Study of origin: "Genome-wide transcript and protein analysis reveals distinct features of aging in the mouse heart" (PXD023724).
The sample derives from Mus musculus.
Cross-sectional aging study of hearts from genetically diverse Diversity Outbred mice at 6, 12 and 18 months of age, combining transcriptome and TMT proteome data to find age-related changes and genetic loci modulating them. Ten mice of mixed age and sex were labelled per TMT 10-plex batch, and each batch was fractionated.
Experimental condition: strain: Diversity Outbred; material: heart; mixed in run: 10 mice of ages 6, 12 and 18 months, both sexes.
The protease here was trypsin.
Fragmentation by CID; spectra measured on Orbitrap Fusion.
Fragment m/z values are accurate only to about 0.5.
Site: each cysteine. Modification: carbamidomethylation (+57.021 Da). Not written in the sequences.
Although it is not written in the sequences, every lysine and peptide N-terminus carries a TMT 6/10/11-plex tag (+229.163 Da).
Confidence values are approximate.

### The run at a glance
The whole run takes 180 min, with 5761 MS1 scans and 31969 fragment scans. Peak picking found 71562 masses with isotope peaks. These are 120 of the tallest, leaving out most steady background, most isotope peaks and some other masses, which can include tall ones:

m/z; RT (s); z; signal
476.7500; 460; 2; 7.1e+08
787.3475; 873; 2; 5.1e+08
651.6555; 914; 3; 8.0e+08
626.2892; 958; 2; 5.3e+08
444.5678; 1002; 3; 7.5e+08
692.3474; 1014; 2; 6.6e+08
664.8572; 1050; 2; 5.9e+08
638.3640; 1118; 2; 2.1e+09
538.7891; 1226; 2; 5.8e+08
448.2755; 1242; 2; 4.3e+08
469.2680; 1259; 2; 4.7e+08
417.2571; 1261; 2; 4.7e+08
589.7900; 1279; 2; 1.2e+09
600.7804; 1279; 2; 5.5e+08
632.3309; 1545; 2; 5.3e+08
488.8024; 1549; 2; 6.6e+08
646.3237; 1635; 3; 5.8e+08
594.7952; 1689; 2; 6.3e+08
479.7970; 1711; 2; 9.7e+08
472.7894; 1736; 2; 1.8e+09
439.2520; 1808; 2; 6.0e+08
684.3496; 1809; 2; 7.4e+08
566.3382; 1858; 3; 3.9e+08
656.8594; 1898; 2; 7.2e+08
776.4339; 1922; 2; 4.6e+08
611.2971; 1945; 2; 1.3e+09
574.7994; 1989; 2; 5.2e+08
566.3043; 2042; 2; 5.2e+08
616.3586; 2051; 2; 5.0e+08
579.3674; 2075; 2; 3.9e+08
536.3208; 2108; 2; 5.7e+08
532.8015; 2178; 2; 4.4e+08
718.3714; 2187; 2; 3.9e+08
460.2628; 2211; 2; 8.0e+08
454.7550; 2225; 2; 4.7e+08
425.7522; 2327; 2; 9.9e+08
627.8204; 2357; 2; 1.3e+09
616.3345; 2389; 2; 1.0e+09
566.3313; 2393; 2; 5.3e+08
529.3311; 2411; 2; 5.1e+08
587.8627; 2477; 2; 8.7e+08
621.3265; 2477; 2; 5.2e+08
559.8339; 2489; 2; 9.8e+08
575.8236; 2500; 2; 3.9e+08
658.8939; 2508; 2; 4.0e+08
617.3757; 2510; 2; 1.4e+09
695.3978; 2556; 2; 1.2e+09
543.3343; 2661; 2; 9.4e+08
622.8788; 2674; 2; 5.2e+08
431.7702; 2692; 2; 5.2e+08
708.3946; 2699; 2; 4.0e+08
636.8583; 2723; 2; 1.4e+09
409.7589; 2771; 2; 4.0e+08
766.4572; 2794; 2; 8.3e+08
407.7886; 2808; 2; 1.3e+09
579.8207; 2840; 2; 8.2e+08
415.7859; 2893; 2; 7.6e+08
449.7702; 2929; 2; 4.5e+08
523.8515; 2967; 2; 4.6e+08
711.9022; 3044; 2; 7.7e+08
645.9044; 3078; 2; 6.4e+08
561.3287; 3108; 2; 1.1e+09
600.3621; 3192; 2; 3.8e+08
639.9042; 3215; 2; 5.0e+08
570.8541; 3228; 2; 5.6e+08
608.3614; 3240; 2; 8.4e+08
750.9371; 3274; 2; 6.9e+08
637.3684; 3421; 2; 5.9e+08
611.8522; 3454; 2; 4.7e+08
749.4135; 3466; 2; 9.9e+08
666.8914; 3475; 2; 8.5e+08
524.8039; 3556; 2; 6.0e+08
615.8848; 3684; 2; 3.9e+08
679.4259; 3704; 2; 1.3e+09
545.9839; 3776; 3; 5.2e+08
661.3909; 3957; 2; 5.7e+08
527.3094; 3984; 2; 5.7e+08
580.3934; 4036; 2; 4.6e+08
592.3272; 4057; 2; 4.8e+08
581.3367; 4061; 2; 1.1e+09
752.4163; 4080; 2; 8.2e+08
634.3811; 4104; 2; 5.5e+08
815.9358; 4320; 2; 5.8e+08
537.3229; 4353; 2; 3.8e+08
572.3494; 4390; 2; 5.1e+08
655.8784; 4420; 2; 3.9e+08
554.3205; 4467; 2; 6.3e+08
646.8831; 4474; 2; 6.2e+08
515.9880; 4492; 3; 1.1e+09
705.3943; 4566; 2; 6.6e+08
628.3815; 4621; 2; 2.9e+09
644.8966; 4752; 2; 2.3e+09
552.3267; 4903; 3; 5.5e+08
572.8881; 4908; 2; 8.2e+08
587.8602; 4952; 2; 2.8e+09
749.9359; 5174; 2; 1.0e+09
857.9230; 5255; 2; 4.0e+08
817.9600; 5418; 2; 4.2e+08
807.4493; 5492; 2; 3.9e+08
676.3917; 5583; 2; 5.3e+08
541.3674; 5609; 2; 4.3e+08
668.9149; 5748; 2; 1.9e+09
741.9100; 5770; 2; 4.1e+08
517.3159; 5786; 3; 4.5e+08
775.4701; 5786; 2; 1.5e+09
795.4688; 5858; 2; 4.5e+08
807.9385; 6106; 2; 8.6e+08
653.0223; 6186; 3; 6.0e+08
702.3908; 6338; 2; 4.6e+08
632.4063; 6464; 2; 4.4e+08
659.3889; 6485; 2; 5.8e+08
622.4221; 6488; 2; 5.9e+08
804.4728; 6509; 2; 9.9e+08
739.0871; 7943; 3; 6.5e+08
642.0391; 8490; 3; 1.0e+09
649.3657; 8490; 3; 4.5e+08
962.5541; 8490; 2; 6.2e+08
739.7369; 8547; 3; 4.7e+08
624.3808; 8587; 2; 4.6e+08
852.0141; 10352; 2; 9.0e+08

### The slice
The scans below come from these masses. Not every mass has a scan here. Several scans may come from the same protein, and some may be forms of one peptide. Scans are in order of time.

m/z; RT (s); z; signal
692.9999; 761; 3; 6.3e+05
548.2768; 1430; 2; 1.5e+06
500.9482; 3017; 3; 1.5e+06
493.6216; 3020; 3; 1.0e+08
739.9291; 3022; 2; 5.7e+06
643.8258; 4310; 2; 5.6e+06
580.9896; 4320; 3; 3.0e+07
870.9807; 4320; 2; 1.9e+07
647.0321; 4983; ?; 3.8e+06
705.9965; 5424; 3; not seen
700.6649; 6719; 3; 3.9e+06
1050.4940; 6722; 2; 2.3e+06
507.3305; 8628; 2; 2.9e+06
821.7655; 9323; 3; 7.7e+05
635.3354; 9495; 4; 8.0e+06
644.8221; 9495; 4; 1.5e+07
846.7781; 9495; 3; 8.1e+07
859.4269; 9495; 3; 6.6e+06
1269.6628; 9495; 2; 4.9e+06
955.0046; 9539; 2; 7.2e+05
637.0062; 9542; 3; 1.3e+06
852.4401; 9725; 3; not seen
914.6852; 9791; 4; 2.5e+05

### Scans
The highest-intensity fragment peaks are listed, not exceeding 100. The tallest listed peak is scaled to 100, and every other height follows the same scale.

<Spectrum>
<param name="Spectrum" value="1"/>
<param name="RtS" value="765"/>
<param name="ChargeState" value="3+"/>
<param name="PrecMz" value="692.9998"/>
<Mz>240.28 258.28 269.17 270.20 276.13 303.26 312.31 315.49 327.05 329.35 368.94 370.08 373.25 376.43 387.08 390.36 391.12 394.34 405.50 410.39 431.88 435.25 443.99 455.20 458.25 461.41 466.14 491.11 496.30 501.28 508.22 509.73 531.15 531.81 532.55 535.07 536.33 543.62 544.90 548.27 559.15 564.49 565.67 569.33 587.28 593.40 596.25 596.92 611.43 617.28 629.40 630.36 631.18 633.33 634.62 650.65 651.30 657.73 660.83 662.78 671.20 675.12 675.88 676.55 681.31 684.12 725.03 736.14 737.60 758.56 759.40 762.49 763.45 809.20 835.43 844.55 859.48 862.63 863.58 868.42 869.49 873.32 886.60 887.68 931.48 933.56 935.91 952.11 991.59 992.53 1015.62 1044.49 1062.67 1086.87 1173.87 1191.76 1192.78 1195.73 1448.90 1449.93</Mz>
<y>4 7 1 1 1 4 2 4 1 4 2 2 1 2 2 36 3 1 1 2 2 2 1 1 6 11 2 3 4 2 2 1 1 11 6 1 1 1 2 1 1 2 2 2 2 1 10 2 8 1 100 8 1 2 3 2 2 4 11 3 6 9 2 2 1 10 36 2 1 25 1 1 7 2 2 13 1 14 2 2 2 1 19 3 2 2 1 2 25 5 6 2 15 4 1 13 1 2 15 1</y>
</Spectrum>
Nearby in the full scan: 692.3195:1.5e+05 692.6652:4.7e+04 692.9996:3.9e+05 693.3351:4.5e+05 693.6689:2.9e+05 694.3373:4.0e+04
Fragment annotation:
- y2, 303.26
- y3, 390.36
- y4, 461.41
- y6, 629.40
- y6^2, 315.49
- y7, 758.56
- y8, 886.60
- y9, 1015.62
- b4, 634.62
- b5, 763.45
- b6, 862.63
- b7, 991.59
- b8, 1062.67
- b8^2, 531.81
- b9, 1191.76
- b9^2, 596.25
- b11, 1448.90
- b11^2, 725.03
- b16^2, 952.11
- y6-H2O, 611.43
- b14^2 or b6-H2O, 844.55
- y6 13C, 630.36
- y7 13C, 759.40
- b6 13C, 863.58
- y8 13C, 887.68
- b7 13C, 992.53
- b9 13C, 1192.78
- b11 13C, 1449.93
ID: ESTSEVEAEQEPAASQR
Conf.: 99%
Source protein: Transmembrane protein 117 (Tmem117, Q8BH18)

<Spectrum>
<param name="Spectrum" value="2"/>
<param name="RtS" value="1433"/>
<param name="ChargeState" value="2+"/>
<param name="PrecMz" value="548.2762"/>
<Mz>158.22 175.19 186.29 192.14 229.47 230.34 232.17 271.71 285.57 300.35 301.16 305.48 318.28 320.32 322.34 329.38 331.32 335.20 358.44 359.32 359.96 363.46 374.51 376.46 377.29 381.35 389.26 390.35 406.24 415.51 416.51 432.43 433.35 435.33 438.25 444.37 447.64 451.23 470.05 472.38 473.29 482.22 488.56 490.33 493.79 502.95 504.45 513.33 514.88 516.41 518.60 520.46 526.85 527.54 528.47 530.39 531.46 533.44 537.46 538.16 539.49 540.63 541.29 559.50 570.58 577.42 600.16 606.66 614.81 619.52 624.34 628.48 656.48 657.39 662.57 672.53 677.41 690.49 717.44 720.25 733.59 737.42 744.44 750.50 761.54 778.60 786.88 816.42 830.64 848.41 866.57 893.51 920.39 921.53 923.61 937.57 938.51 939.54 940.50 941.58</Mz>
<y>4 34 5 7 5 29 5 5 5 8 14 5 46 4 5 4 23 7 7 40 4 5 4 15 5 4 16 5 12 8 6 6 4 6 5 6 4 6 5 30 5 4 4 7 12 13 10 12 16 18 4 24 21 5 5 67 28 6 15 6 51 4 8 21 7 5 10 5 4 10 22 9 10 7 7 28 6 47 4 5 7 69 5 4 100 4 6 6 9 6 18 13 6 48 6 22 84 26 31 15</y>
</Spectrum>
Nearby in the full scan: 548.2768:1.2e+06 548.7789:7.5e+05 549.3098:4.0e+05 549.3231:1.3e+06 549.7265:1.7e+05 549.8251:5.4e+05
Fragment annotation:
- y1, 175.19
- y2, 335.20
- y3, 406.24
- y4, 537.46
- y5, 624.34
- y6, 737.42
- b1, 359.32
- b2, 472.38
- b3, 559.50
- b4, 690.49
- b5, 761.54
- b6, 921.53
- y1-NH3, 158.22
- y3-NH3, 389.26
- b4-H2O, 672.53
- a1, 331.32
- a2, 444.37
- a6, 893.51
- p-H2O^2, 539.49
- y3-NH3 13C, 390.35
- b2 13C, 473.29
ID: ELSMACR
Conf.: 99%
Source protein: Multimerin-1 (Mmrn1, B2RPV6)

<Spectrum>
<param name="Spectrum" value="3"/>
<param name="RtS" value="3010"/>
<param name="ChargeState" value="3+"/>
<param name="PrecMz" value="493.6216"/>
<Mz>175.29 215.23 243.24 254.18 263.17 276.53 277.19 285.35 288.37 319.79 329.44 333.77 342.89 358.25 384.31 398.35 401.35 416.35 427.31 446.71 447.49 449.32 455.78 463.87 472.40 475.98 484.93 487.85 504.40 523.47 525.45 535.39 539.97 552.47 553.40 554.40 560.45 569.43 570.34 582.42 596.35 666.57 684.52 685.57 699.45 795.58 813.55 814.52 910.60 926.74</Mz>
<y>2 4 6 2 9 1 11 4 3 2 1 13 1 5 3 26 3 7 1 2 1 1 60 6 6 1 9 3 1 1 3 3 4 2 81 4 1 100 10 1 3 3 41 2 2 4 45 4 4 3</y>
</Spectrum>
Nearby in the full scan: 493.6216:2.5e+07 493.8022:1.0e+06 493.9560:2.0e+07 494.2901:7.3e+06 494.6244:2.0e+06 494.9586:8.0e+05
Fragment annotation:
- y1, 175.29
- y2, 288.37
- y3, 401.35
- y4, 472.40
- y5, 569.43
- y5^2, 285.35
- y6, 684.52
- y7, 813.55
- y8, 926.74
- y8^2, 463.87
- b2, 416.35
- b3, 553.40
- b3^2, 277.19
- b4, 666.57
- b5, 795.58
- b6, 910.60
- b6^2, 455.78
- b8^2, 539.97
- b9^2, 596.35
- y5-NH3, 552.47
- b3-H2O, 535.39
- a3, 525.45
- b4^2 or y6-H2O^2, 333.77
- b5^2 or b2-H2O, 398.35
- b3 13C, 554.40
- y5 13C, 570.34
- y6 13C, 685.57
- y7 13C, 814.52
ID: VSHIEDPALIR
Conf.: 99%
Source protein: NADH dehydrogenase [ubiquinone] 1 beta subcomplex subunit 4 (Ndufb4, Q9CQC7)

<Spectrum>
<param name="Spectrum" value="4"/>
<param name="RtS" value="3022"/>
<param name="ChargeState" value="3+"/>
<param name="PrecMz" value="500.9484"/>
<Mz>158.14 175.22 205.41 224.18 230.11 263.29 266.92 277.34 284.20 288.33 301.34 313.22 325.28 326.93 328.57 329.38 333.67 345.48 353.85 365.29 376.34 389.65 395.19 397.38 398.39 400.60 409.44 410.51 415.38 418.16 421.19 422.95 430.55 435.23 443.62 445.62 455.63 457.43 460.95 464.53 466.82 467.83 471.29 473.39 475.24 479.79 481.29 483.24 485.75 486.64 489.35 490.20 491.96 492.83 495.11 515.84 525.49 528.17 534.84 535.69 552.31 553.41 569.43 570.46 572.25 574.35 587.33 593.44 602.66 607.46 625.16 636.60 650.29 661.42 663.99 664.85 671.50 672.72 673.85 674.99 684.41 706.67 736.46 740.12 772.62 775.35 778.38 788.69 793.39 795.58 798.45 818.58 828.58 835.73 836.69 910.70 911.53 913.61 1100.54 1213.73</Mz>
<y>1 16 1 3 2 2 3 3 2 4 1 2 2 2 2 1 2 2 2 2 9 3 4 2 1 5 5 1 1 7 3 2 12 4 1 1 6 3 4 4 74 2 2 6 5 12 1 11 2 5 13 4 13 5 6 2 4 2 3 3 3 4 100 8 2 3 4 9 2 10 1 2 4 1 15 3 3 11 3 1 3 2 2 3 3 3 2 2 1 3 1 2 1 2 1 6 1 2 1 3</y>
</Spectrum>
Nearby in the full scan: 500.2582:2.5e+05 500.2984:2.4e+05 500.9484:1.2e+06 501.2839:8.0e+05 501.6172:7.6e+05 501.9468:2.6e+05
Relative to scan 3, this peptide measures about 21.98 Da heavier. Shared peaks include scan 3's b3, b5, y1, y2 and y5. Moved by the same mass, divided by the ion's charge: that scan's b6^2 to 466.82, b9^2 to 607.46.
Fragment annotation:
- y1, 175.22
- y2, 288.33
- y5, 569.43
- y6^2, 353.85
- b3, 553.41
- b5, 795.58
- b6^2, 466.82
- b9, 1213.73
- b9^2, 607.46
- b10^2, 663.99
- y5 13C, 570.46
ID: VSHIEDPALIR + a sodium ion in place of a proton (+21.982 Da) (site open)
Conf.: 90%
Source protein: NADH dehydrogenase [ubiquinone] 1 beta subcomplex subunit 4 (Ndufb4, Q9CQC7)

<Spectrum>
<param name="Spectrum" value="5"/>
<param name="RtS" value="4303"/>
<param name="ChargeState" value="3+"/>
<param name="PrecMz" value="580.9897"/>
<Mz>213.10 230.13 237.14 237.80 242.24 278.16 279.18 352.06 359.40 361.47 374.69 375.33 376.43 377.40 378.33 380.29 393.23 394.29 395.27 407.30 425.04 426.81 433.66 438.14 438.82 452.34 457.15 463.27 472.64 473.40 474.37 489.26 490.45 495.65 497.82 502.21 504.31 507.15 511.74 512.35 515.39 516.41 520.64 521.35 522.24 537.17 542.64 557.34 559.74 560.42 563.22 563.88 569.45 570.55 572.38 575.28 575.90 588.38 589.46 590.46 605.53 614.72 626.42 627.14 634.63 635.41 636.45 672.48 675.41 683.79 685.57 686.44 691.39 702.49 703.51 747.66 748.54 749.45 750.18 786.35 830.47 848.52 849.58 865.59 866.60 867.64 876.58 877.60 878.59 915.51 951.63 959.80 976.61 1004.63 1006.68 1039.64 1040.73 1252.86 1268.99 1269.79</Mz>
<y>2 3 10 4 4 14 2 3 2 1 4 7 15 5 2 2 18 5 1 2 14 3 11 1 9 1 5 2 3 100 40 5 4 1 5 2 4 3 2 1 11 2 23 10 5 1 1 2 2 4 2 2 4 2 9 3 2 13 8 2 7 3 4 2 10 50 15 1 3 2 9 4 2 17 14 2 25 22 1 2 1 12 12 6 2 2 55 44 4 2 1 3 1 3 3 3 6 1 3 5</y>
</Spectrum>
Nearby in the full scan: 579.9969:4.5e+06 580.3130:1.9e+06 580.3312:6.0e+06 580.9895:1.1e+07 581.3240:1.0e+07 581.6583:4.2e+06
Fragment annotation:
- y1, 376.43
- y2, 473.40
- y2^2, 237.14
- y3, 588.38
- y4, 702.49
- y5, 865.59
- y5^2, 433.66
- b3, 635.41
- b4, 748.54
- b5, 876.58
- b5^2, 438.82
- b6, 1039.64
- b6^2, 520.64
- y5-NH3, 848.52
- b2-H2O, 504.31
- y2 13C, 474.37
- b3 13C, 636.45
- y5 13C, 866.60
ID: EYLLQYNDPK
Conf.: 99%
Source protein: NADH dehydrogenase [ubiquinone] 1 beta subcomplex subunit 4 (Ndufb4, Q9CQC7)

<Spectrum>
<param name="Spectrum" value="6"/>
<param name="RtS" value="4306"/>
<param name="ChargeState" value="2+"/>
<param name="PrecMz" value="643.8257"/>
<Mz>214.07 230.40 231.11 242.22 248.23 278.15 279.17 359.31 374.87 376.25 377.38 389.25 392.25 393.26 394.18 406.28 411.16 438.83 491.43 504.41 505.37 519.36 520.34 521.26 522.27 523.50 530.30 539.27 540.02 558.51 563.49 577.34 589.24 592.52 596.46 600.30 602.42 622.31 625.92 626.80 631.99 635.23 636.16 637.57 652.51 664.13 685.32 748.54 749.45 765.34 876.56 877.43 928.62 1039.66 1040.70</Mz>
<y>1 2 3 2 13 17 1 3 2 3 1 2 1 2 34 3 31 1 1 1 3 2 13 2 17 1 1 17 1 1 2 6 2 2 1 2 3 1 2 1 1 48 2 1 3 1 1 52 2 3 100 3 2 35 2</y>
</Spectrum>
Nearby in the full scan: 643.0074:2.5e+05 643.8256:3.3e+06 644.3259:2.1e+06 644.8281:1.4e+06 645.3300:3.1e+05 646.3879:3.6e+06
Compared with scan 5, the neutral mass is about 454.31 Da lighter. Recurring here: scan 5's b4, b5 and b6. Moved by the same mass: scan 5's y4 to 248.23 (y2 here), y5 to 411.16 (y3 here).
Fragment annotation:
- y2, 248.23
- y3, 411.16
- y4, 539.27
- y6, 765.34
- b1, 359.31
- b4, 748.54
- b5, 876.56
- b6, 1039.66
- y2-NH3, 231.11
- y3-NH3, 394.18
- b2-NH3, 505.37
- b2 or y4-NH3, 522.27
- p-H2O^2, 635.23
- b4 13C, 749.45
- b5 13C, 877.43
- b6 13C, 1040.70
ID: EYLLQYND
Conf.: 99%
Source protein: NADH dehydrogenase [ubiquinone] 1 beta subcomplex subunit 4 (Ndufb4, Q9CQC7)

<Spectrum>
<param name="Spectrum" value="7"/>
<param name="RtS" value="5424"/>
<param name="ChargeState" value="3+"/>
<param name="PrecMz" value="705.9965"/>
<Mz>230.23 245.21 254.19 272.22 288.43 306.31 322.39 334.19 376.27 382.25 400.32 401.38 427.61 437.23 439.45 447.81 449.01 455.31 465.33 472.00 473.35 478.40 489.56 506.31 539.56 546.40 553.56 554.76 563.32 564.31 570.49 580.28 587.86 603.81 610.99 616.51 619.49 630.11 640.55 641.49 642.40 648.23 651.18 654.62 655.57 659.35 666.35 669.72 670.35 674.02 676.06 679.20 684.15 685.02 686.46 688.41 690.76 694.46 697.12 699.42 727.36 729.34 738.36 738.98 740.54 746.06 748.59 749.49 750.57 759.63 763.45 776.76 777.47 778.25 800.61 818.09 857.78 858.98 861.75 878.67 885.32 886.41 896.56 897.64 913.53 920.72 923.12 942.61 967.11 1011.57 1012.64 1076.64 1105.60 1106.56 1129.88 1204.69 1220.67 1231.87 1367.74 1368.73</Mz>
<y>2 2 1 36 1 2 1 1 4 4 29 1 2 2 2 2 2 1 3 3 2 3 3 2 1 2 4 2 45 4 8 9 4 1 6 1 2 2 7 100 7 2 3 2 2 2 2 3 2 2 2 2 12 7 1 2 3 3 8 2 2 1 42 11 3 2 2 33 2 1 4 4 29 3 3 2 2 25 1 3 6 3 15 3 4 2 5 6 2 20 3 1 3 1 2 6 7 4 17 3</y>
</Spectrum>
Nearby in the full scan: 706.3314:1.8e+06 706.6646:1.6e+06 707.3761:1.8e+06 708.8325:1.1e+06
Fragment annotation:
- y2, 272.22
- y3, 400.32
- y4, 563.32
- y5, 749.49
- y6, 896.56
- y7, 1011.57
- y7^2, 506.31
- y8^2, 587.86
- y11^2, 738.36
- b4, 570.49
- b5, 641.49
- b8, 942.61
- b8^2, 472.00
- b9, 1105.60
- b9^2, 553.56
- b10, 1220.67
- b10^2, 610.99
- b11, 1367.74
- b11^2, 684.15
- b12^2, 777.47
- b13^2, 858.98
- b14^2, 923.12
- y3 13C, 401.38
- y4 13C, 564.31
- b5 13C, 642.40
- y5 13C, 750.57
- y6 13C, 897.64
- y7 13C, 1012.64
- b9 13C, 1106.56
- b11 13C, 1368.73
ID: PGDAAP[Oxidation]MGYDFWYQPR
Conf.: 65%
Other candidates: PGDAAPM[Oxidation]GYDFWYQPR (35%)
Positional isomers that this scan does not fully resolve.
Source protein: Methanethiol oxidase (Selenbp1, P17563)

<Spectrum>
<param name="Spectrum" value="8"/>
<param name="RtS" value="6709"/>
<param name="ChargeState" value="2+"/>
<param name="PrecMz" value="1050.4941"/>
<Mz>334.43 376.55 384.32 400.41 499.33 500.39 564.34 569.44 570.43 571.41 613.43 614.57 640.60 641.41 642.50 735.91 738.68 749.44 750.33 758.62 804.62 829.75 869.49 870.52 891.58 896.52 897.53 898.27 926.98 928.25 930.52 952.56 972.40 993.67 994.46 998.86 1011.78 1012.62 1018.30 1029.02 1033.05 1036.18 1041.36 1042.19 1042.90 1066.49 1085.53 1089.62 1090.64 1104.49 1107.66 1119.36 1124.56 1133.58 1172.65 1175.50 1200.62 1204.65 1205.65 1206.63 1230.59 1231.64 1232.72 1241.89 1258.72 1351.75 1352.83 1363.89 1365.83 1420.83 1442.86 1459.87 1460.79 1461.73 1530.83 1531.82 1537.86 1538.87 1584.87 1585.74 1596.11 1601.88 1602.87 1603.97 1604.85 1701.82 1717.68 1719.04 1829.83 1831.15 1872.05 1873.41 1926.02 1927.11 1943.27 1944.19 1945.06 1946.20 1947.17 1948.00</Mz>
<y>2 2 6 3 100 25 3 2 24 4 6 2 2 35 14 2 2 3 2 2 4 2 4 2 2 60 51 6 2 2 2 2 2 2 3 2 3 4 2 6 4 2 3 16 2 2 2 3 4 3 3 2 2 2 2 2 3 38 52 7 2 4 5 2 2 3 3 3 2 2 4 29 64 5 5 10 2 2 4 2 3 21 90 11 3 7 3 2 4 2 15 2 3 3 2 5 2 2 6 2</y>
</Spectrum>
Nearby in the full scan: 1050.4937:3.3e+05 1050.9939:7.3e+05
Fragment annotation:
- y3, 400.41
- y5, 749.44
- y6, 896.52
- y9, 1231.64
- y11, 1459.87
- y12, 1530.83
- y13, 1601.88
- b2, 384.32
- b3, 499.33
- b4, 570.43
- b5, 641.41
- b7, 869.49
- b9, 1089.62
- b10, 1204.65
- b11, 1351.75
- b12, 1537.86
- b15, 1926.02
- y7-NH3, 994.46
- y13-NH3, 1584.87
- a5, 613.43
- b3 13C, 500.39
- b4 13C, 571.41
- b5 13C, 642.50
- b7 13C, 870.52
- b11 13C, 1352.83
- b12 13C, 1538.87
- y13-NH3 13C, 1585.74
- b15 13C, 1927.11
ID: PGDAAPMGYDFWYQPR
Conf.: 99%
Source protein: Methanethiol oxidase (Selenbp1, P17563)

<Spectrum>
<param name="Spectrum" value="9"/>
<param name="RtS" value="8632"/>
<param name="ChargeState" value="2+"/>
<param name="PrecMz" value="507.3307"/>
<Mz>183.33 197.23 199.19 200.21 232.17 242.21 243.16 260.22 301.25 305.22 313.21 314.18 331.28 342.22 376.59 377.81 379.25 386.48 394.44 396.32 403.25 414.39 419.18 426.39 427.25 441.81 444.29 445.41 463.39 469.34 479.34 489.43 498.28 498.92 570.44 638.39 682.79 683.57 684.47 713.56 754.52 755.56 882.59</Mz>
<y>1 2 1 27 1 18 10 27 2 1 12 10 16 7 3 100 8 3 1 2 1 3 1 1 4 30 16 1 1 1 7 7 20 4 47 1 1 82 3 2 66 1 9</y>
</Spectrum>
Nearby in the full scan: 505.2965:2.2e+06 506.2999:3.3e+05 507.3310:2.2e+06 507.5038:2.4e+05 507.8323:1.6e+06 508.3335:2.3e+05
Fragment annotation:
- y2, 260.22
- y3, 331.28
- y4, 444.29
- b1, 301.25
- b2, 414.39
- b4, 570.44
- b5, 683.57
- b6, 754.52
- b7, 882.59
- y2-H2O, 242.21
- y3-H2O, 313.21
- y4-NH3, 427.25
- a2, 386.48
- p-H2O^2, 498.28
- y4 13C, 445.41
- b5 13C, 684.47
- b6 13C, 755.56
ID: ALGVLAQL
Conf.: 99%
Source protein: Citrate synthase, mitochondrial (Cs, Q9CZU6)

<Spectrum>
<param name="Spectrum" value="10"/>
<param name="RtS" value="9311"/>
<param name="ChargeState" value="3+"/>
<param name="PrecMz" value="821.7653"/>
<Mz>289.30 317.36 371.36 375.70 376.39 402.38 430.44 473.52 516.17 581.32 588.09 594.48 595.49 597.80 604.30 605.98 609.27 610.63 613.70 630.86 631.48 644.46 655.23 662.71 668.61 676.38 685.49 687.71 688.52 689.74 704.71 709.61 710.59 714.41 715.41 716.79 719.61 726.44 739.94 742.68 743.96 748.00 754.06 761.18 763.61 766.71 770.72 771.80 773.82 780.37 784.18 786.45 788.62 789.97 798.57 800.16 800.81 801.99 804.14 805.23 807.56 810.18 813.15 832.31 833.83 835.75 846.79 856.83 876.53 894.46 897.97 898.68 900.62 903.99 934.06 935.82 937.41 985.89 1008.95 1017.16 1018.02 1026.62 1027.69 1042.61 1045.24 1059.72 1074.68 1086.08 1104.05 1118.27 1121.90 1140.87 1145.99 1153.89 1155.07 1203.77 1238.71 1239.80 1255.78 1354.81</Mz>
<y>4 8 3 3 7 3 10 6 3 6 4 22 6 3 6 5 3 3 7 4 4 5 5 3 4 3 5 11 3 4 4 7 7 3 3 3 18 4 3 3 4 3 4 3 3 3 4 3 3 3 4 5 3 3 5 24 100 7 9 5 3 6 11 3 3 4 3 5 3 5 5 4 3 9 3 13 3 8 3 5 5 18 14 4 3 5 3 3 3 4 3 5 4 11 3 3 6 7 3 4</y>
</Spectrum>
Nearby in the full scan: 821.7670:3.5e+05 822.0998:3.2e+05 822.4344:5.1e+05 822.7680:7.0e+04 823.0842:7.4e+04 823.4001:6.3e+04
Fragment annotation:
- y1, 376.39
- y3, 594.48
- y4, 709.61
- y8, 1203.77
- y10^2, 719.61
- b1, 317.36
- b2, 430.44
- b5, 685.49
- b6, 798.57
- b8, 1026.62
- b15^2, 935.82
- a2, 402.38
- y3 13C, 595.49
- b8 13C, 1027.69
ID: SLPASLVEPDFVM[Oxidation]TDFAK + a sodium ion in place of a proton (+21.982 Da) (site open)
Conf.: 90%
Source protein: Ubiquitin-like modifier-activating enzyme 1 (Uba1, Q02053)

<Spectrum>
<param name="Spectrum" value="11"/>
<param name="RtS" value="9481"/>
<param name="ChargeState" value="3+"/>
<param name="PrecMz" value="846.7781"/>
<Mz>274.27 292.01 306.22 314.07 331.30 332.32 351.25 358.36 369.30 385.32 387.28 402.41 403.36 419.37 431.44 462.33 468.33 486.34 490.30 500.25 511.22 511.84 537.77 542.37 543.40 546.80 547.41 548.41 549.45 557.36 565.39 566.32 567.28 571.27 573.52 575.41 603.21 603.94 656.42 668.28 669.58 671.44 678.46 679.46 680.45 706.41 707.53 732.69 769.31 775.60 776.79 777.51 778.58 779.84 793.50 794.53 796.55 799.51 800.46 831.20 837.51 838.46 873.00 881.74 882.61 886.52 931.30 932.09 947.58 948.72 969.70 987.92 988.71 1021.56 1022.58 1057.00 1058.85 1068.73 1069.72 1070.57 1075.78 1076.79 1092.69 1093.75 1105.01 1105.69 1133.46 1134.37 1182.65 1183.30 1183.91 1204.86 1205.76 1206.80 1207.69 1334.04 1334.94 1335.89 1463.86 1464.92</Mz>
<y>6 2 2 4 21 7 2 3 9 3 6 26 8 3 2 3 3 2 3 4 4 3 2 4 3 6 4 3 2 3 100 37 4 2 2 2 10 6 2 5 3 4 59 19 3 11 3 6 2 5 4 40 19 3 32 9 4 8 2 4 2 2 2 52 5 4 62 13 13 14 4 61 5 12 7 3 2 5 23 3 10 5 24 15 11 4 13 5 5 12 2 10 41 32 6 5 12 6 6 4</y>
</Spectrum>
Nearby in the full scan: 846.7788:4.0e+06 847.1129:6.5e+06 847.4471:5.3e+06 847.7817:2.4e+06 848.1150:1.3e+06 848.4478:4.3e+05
Fragment annotation:
- y2, 274.27
- y3, 331.30
- y4, 402.41
- y5, 565.39
- y6, 678.46
- y7, 777.51
- y9, 947.58
- y10, 1075.78
- y11, 1204.86
- y11^2, 603.21
- b1, 358.36
- b4, 706.41
- b5, 793.50
- b7, 1021.56
- b8, 1092.69
- b9, 1205.76
- b11, 1463.86
- b12^2, 796.55
- b14^2, 881.74
- b15^2, 931.30
- b16^2, 987.92
- b18^2, 1105.01
- b19^2, 1133.46
- b20^2, 1182.65
- y4-NH3, 385.32
- y5-H2O, 547.41
- a2, 387.28
- y4 13C, 403.36
- y5 13C, 566.32
- y6 13C, 679.46
- b4 13C, 707.53
- y7 13C, 778.58
- b5 13C, 794.53
- b7 13C, 1022.58
- y10 13C, 1076.79
- b8 13C, 1093.75
- b9 13C, 1206.80
- b11 13C, 1464.92
ID: QGQYSPMAIEEQVAVIYAGVR
Conf.: 99%
Source protein: ATP synthase F(1) complex subunit alpha, mitochondrial (Atp5f1a, Q03265)

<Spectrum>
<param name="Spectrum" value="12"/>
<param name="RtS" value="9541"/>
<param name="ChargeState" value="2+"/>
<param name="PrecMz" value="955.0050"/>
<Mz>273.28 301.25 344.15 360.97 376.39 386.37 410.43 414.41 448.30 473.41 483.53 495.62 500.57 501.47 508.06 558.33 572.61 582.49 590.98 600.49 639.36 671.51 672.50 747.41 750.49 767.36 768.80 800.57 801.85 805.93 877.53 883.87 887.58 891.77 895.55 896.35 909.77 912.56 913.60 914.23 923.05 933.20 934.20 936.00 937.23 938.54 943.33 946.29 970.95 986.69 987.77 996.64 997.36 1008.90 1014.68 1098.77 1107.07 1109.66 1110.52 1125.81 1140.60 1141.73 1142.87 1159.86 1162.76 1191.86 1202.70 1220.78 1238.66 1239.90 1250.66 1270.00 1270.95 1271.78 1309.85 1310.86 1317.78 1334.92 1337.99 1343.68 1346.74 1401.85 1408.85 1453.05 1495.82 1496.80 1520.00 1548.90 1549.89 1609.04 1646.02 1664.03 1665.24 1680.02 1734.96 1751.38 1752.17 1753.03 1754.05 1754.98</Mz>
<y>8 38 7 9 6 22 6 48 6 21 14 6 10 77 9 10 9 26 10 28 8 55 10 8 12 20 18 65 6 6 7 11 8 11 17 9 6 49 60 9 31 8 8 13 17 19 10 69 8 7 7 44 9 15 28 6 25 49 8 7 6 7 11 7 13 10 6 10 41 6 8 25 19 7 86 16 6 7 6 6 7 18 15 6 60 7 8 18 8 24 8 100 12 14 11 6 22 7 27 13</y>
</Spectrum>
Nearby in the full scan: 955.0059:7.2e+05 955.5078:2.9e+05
Fragment annotation:
- y5, 639.36
- y6, 767.36
- y7, 895.55
- y7^2, 448.30
- y8, 996.64
- y9, 1109.66
- y10, 1238.66
- y11, 1309.85
- y12, 1408.85
- y13, 1495.82
- y14, 1609.04
- b1, 301.25
- b2, 414.41
- b3, 501.47
- b4, 600.49
- b5, 671.51
- b6, 800.57
- b7, 913.60
- b8, 1014.68
- b9, 1142.87
- b11, 1401.85
- b12, 1548.90
- b13, 1664.03
- b14, 1734.96
- y6-NH3, 750.49
- y7-H2O, 877.53
- b3-H2O, 483.53
- b4-H2O, 582.49
- b9-NH3, 1125.81
- b13-H2O, 1646.02
- a1, 273.28
- a2, 386.37
- a3, 473.41
- a8, 986.69
- p-H2O^2, 946.29
- b5 13C, 672.50
- y7 13C, 896.35
- y9 13C, 1110.52
- y11 13C, 1310.86
- y13 13C, 1496.80
- b12 13C, 1549.89
ID: ALSVAELTQQMFDAR
Conf.: 99%
Source protein: Tubulin beta-1 chain (Tubb1, A2AQ07)

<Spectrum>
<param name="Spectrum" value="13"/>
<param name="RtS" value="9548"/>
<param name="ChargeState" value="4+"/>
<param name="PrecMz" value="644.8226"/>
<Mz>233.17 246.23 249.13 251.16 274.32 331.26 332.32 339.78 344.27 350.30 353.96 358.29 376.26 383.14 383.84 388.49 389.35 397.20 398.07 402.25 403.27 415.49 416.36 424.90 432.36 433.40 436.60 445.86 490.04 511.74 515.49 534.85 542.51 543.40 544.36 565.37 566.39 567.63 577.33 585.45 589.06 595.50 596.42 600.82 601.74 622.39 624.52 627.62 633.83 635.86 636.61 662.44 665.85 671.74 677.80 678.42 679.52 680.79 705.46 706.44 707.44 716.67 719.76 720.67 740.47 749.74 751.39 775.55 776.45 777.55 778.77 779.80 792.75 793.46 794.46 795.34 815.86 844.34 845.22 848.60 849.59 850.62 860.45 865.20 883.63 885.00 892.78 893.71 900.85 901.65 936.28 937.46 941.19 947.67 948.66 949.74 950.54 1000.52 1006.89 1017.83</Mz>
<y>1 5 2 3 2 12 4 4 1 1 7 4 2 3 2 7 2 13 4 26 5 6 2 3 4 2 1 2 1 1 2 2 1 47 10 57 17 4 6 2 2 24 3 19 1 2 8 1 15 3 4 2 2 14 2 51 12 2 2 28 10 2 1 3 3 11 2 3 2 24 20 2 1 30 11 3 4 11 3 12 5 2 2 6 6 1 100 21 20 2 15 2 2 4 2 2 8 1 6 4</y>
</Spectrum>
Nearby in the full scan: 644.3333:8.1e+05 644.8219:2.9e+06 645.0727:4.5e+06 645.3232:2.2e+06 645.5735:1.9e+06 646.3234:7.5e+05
Relative to scan 11, the neutral mass is about 37.95 Da heavier. Recurring here: that scan's b4, b5, y3, y4, y5, y6, y7 and y9. Shifted by that mass, divided by the ion's charge: scan 11's b14^2 to 900.85.
Fragment annotation:
- y3, 331.26
- y4, 402.25
- y5, 565.37
- y6, 678.42
- y6^2, 339.78
- y7, 777.55
- y8, 848.60
- y9, 947.67
- y15^2, 844.34
- y16^2, 892.78
- y17^2, 936.28
- b1, 358.29
- b3, 543.40
- b4, 706.44
- b5, 793.46
- b14^2, 900.85
- b5-H2O, 775.55
- b2-H2O or b5^2, 397.20
- y4 13C, 403.27
- b3 13C, 544.36
- y5 13C, 566.39
- y6 13C, 679.52
- b4 13C, 707.44
- b5 13C, 794.46
- y8 13C, 849.59
- y9 13C, 948.66
ID: QGQYSPMAIEEQVAVIYAGVR + a potassium ion in place of a proton (+37.956 Da) (site open)
Conf.: 90%
Source protein: ATP synthase F(1) complex subunit alpha, mitochondrial (Atp5f1a, Q03265)

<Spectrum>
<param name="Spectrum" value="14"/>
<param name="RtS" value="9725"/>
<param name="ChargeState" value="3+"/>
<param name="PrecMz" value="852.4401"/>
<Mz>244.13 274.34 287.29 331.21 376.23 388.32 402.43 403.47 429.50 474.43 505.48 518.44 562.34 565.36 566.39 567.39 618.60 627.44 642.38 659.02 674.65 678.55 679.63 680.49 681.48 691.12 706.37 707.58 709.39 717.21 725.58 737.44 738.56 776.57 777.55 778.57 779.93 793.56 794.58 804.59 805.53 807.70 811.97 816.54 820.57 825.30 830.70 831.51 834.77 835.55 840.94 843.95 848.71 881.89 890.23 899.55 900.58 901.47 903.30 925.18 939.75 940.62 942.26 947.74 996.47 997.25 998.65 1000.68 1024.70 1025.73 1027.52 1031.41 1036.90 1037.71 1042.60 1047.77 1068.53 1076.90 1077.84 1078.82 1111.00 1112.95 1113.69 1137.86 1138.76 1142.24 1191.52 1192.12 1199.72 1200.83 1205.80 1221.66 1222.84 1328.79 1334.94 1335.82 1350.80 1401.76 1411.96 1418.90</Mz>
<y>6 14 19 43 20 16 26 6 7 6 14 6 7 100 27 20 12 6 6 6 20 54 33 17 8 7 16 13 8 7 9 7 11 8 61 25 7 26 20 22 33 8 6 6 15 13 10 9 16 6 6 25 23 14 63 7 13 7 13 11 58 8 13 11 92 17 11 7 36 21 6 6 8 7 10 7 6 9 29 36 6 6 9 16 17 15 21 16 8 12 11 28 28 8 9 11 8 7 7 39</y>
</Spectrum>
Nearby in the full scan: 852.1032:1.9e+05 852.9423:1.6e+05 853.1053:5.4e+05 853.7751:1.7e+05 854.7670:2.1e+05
Compared with scan 11, the neutral mass is about 16.99 Da heavier. Shared peaks include that scan's b5, y2, y3, y4, y5, y6, y7 and y9. Moved by the same mass, divided by the ion's charge: that scan's b14^2 to 890.23, b15^2 to 939.75, b16^2 to 996.47, b20^2 to 1191.52.
Fragment annotation:
- y2, 274.34
- y3, 331.21
- y4, 402.43
- y5, 565.36
- y6, 678.55
- y7, 777.55
- y8, 848.71
- y9, 947.74
- y9^2, 474.43
- y11, 1205.80
- y12, 1334.94
- y16^2, 881.89
- b4, 706.37
- b5, 793.56
- b9, 1221.66
- b10, 1350.80
- b14^2, 890.23
- b15^2, 939.75
- b16^2, 996.47
- b17^2, 1077.84
- b20^2, 1191.52
- y12-H2O^2, 659.02
- y4 13C, 403.47
- y5 13C, 566.39
- y7 13C, 778.57
ID: QGQYSPM[Oxidation]AIEEQ[Deamidated]VAVIYAGVR
Conf.: 70%
Other candidates: QGQYSP[Oxidation]MAIEEQ[Deamidated]VAVIYAGVR (15%); Q[Deamidated]GQYSPM[Oxidation]AIEEQVAVIYAGVR (10%)
Positional isomers that this scan does not fully resolve.
Source protein: ATP synthase F(1) complex subunit alpha, mitochondrial (Atp5f1a, Q03265)

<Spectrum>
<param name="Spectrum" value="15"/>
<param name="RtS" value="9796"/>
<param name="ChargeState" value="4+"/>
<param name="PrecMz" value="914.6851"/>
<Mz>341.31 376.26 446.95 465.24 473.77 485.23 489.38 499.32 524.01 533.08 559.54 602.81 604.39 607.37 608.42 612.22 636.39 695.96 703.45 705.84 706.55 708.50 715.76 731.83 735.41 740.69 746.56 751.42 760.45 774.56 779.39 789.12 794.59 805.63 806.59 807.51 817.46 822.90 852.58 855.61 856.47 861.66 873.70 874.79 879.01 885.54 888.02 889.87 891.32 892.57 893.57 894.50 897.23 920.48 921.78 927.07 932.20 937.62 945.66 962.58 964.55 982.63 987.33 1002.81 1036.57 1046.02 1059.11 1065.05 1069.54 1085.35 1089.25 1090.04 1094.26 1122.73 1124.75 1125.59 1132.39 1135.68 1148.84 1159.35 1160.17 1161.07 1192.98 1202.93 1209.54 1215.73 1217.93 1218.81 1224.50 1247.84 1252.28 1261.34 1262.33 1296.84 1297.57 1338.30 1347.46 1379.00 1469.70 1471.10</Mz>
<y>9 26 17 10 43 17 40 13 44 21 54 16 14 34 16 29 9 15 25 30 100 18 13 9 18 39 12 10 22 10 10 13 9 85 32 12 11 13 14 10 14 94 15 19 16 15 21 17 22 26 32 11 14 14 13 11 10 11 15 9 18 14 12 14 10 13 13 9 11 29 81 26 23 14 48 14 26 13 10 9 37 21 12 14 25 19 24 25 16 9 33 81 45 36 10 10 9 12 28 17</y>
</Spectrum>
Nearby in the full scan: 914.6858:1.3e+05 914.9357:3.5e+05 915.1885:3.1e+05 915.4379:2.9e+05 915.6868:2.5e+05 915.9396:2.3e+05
Fragment annotation: -
ID: unknown

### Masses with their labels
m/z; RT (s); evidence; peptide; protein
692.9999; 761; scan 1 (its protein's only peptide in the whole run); ESTSEVEAEQEPAASQR; Tmem117 (rests on one peptide)
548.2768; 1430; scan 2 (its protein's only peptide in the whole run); ELSMACR; Mmrn1 (rests on one peptide)
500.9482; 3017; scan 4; VSHIEDPALIR plus a sodium ion in place of a proton (+21.982 Da), site not determined; Ndufb4
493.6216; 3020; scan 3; VSHIEDPALIR; Ndufb4
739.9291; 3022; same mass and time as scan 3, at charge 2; VSHIEDPALIR; Ndufb4
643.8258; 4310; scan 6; EYLLQYND; Ndufb4
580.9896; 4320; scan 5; EYLLQYNDPK; Ndufb4
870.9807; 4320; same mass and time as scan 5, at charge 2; EYLLQYNDPK; Ndufb4
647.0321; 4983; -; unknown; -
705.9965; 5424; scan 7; PGDAAP[Oxidation]MGYDFWYQPR (site uncertain); Selenbp1
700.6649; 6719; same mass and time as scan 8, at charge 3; PGDAAPMGYDFWYQPR; Selenbp1
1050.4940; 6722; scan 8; PGDAAPMGYDFWYQPR; Selenbp1
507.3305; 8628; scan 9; ALGVLAQL; Cs
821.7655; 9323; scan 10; SLPASLVEPDFVM[Oxidation]TDFAK, carrying a sodium ion in place of a proton (+21.982 Da) at an undetermined site; Uba1
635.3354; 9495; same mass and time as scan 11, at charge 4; QGQYSPMAIEEQVAVIYAGVR; Atp5f1a
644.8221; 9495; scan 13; QGQYSPMAIEEQVAVIYAGVR plus a potassium ion in place of a proton (+37.956 Da), site not determined; Atp5f1a
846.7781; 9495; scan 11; QGQYSPMAIEEQVAVIYAGVR; Atp5f1a
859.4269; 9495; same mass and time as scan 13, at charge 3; QGQYSPMAIEEQVAVIYAGVR, carrying a potassium ion in place of a proton (+37.956 Da) at an undetermined site; Atp5f1a
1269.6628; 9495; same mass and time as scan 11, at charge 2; QGQYSPMAIEEQVAVIYAGVR; Atp5f1a
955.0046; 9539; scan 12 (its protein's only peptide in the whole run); ALSVAELTQQMFDAR; Tubb1 (rests on one peptide)
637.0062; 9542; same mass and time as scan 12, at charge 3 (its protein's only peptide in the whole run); ALSVAELTQQMFDAR; Tubb1 (rests on one peptide)
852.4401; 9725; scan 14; QGQYSPM[Oxidation]AIEEQ[Deamidated]VAVIYAGVR (site uncertain); Atp5f1a
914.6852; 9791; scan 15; unknown; -

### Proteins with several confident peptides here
- Scans 3, 4, 5 and 6: 3 peptides of NADH dehydrogenase [ubiquinone] 1 beta subcomplex subunit 4 (Ndufb4, Q9CQC7). These scans cover residues 46-55 and 57-67 of its 129 residues.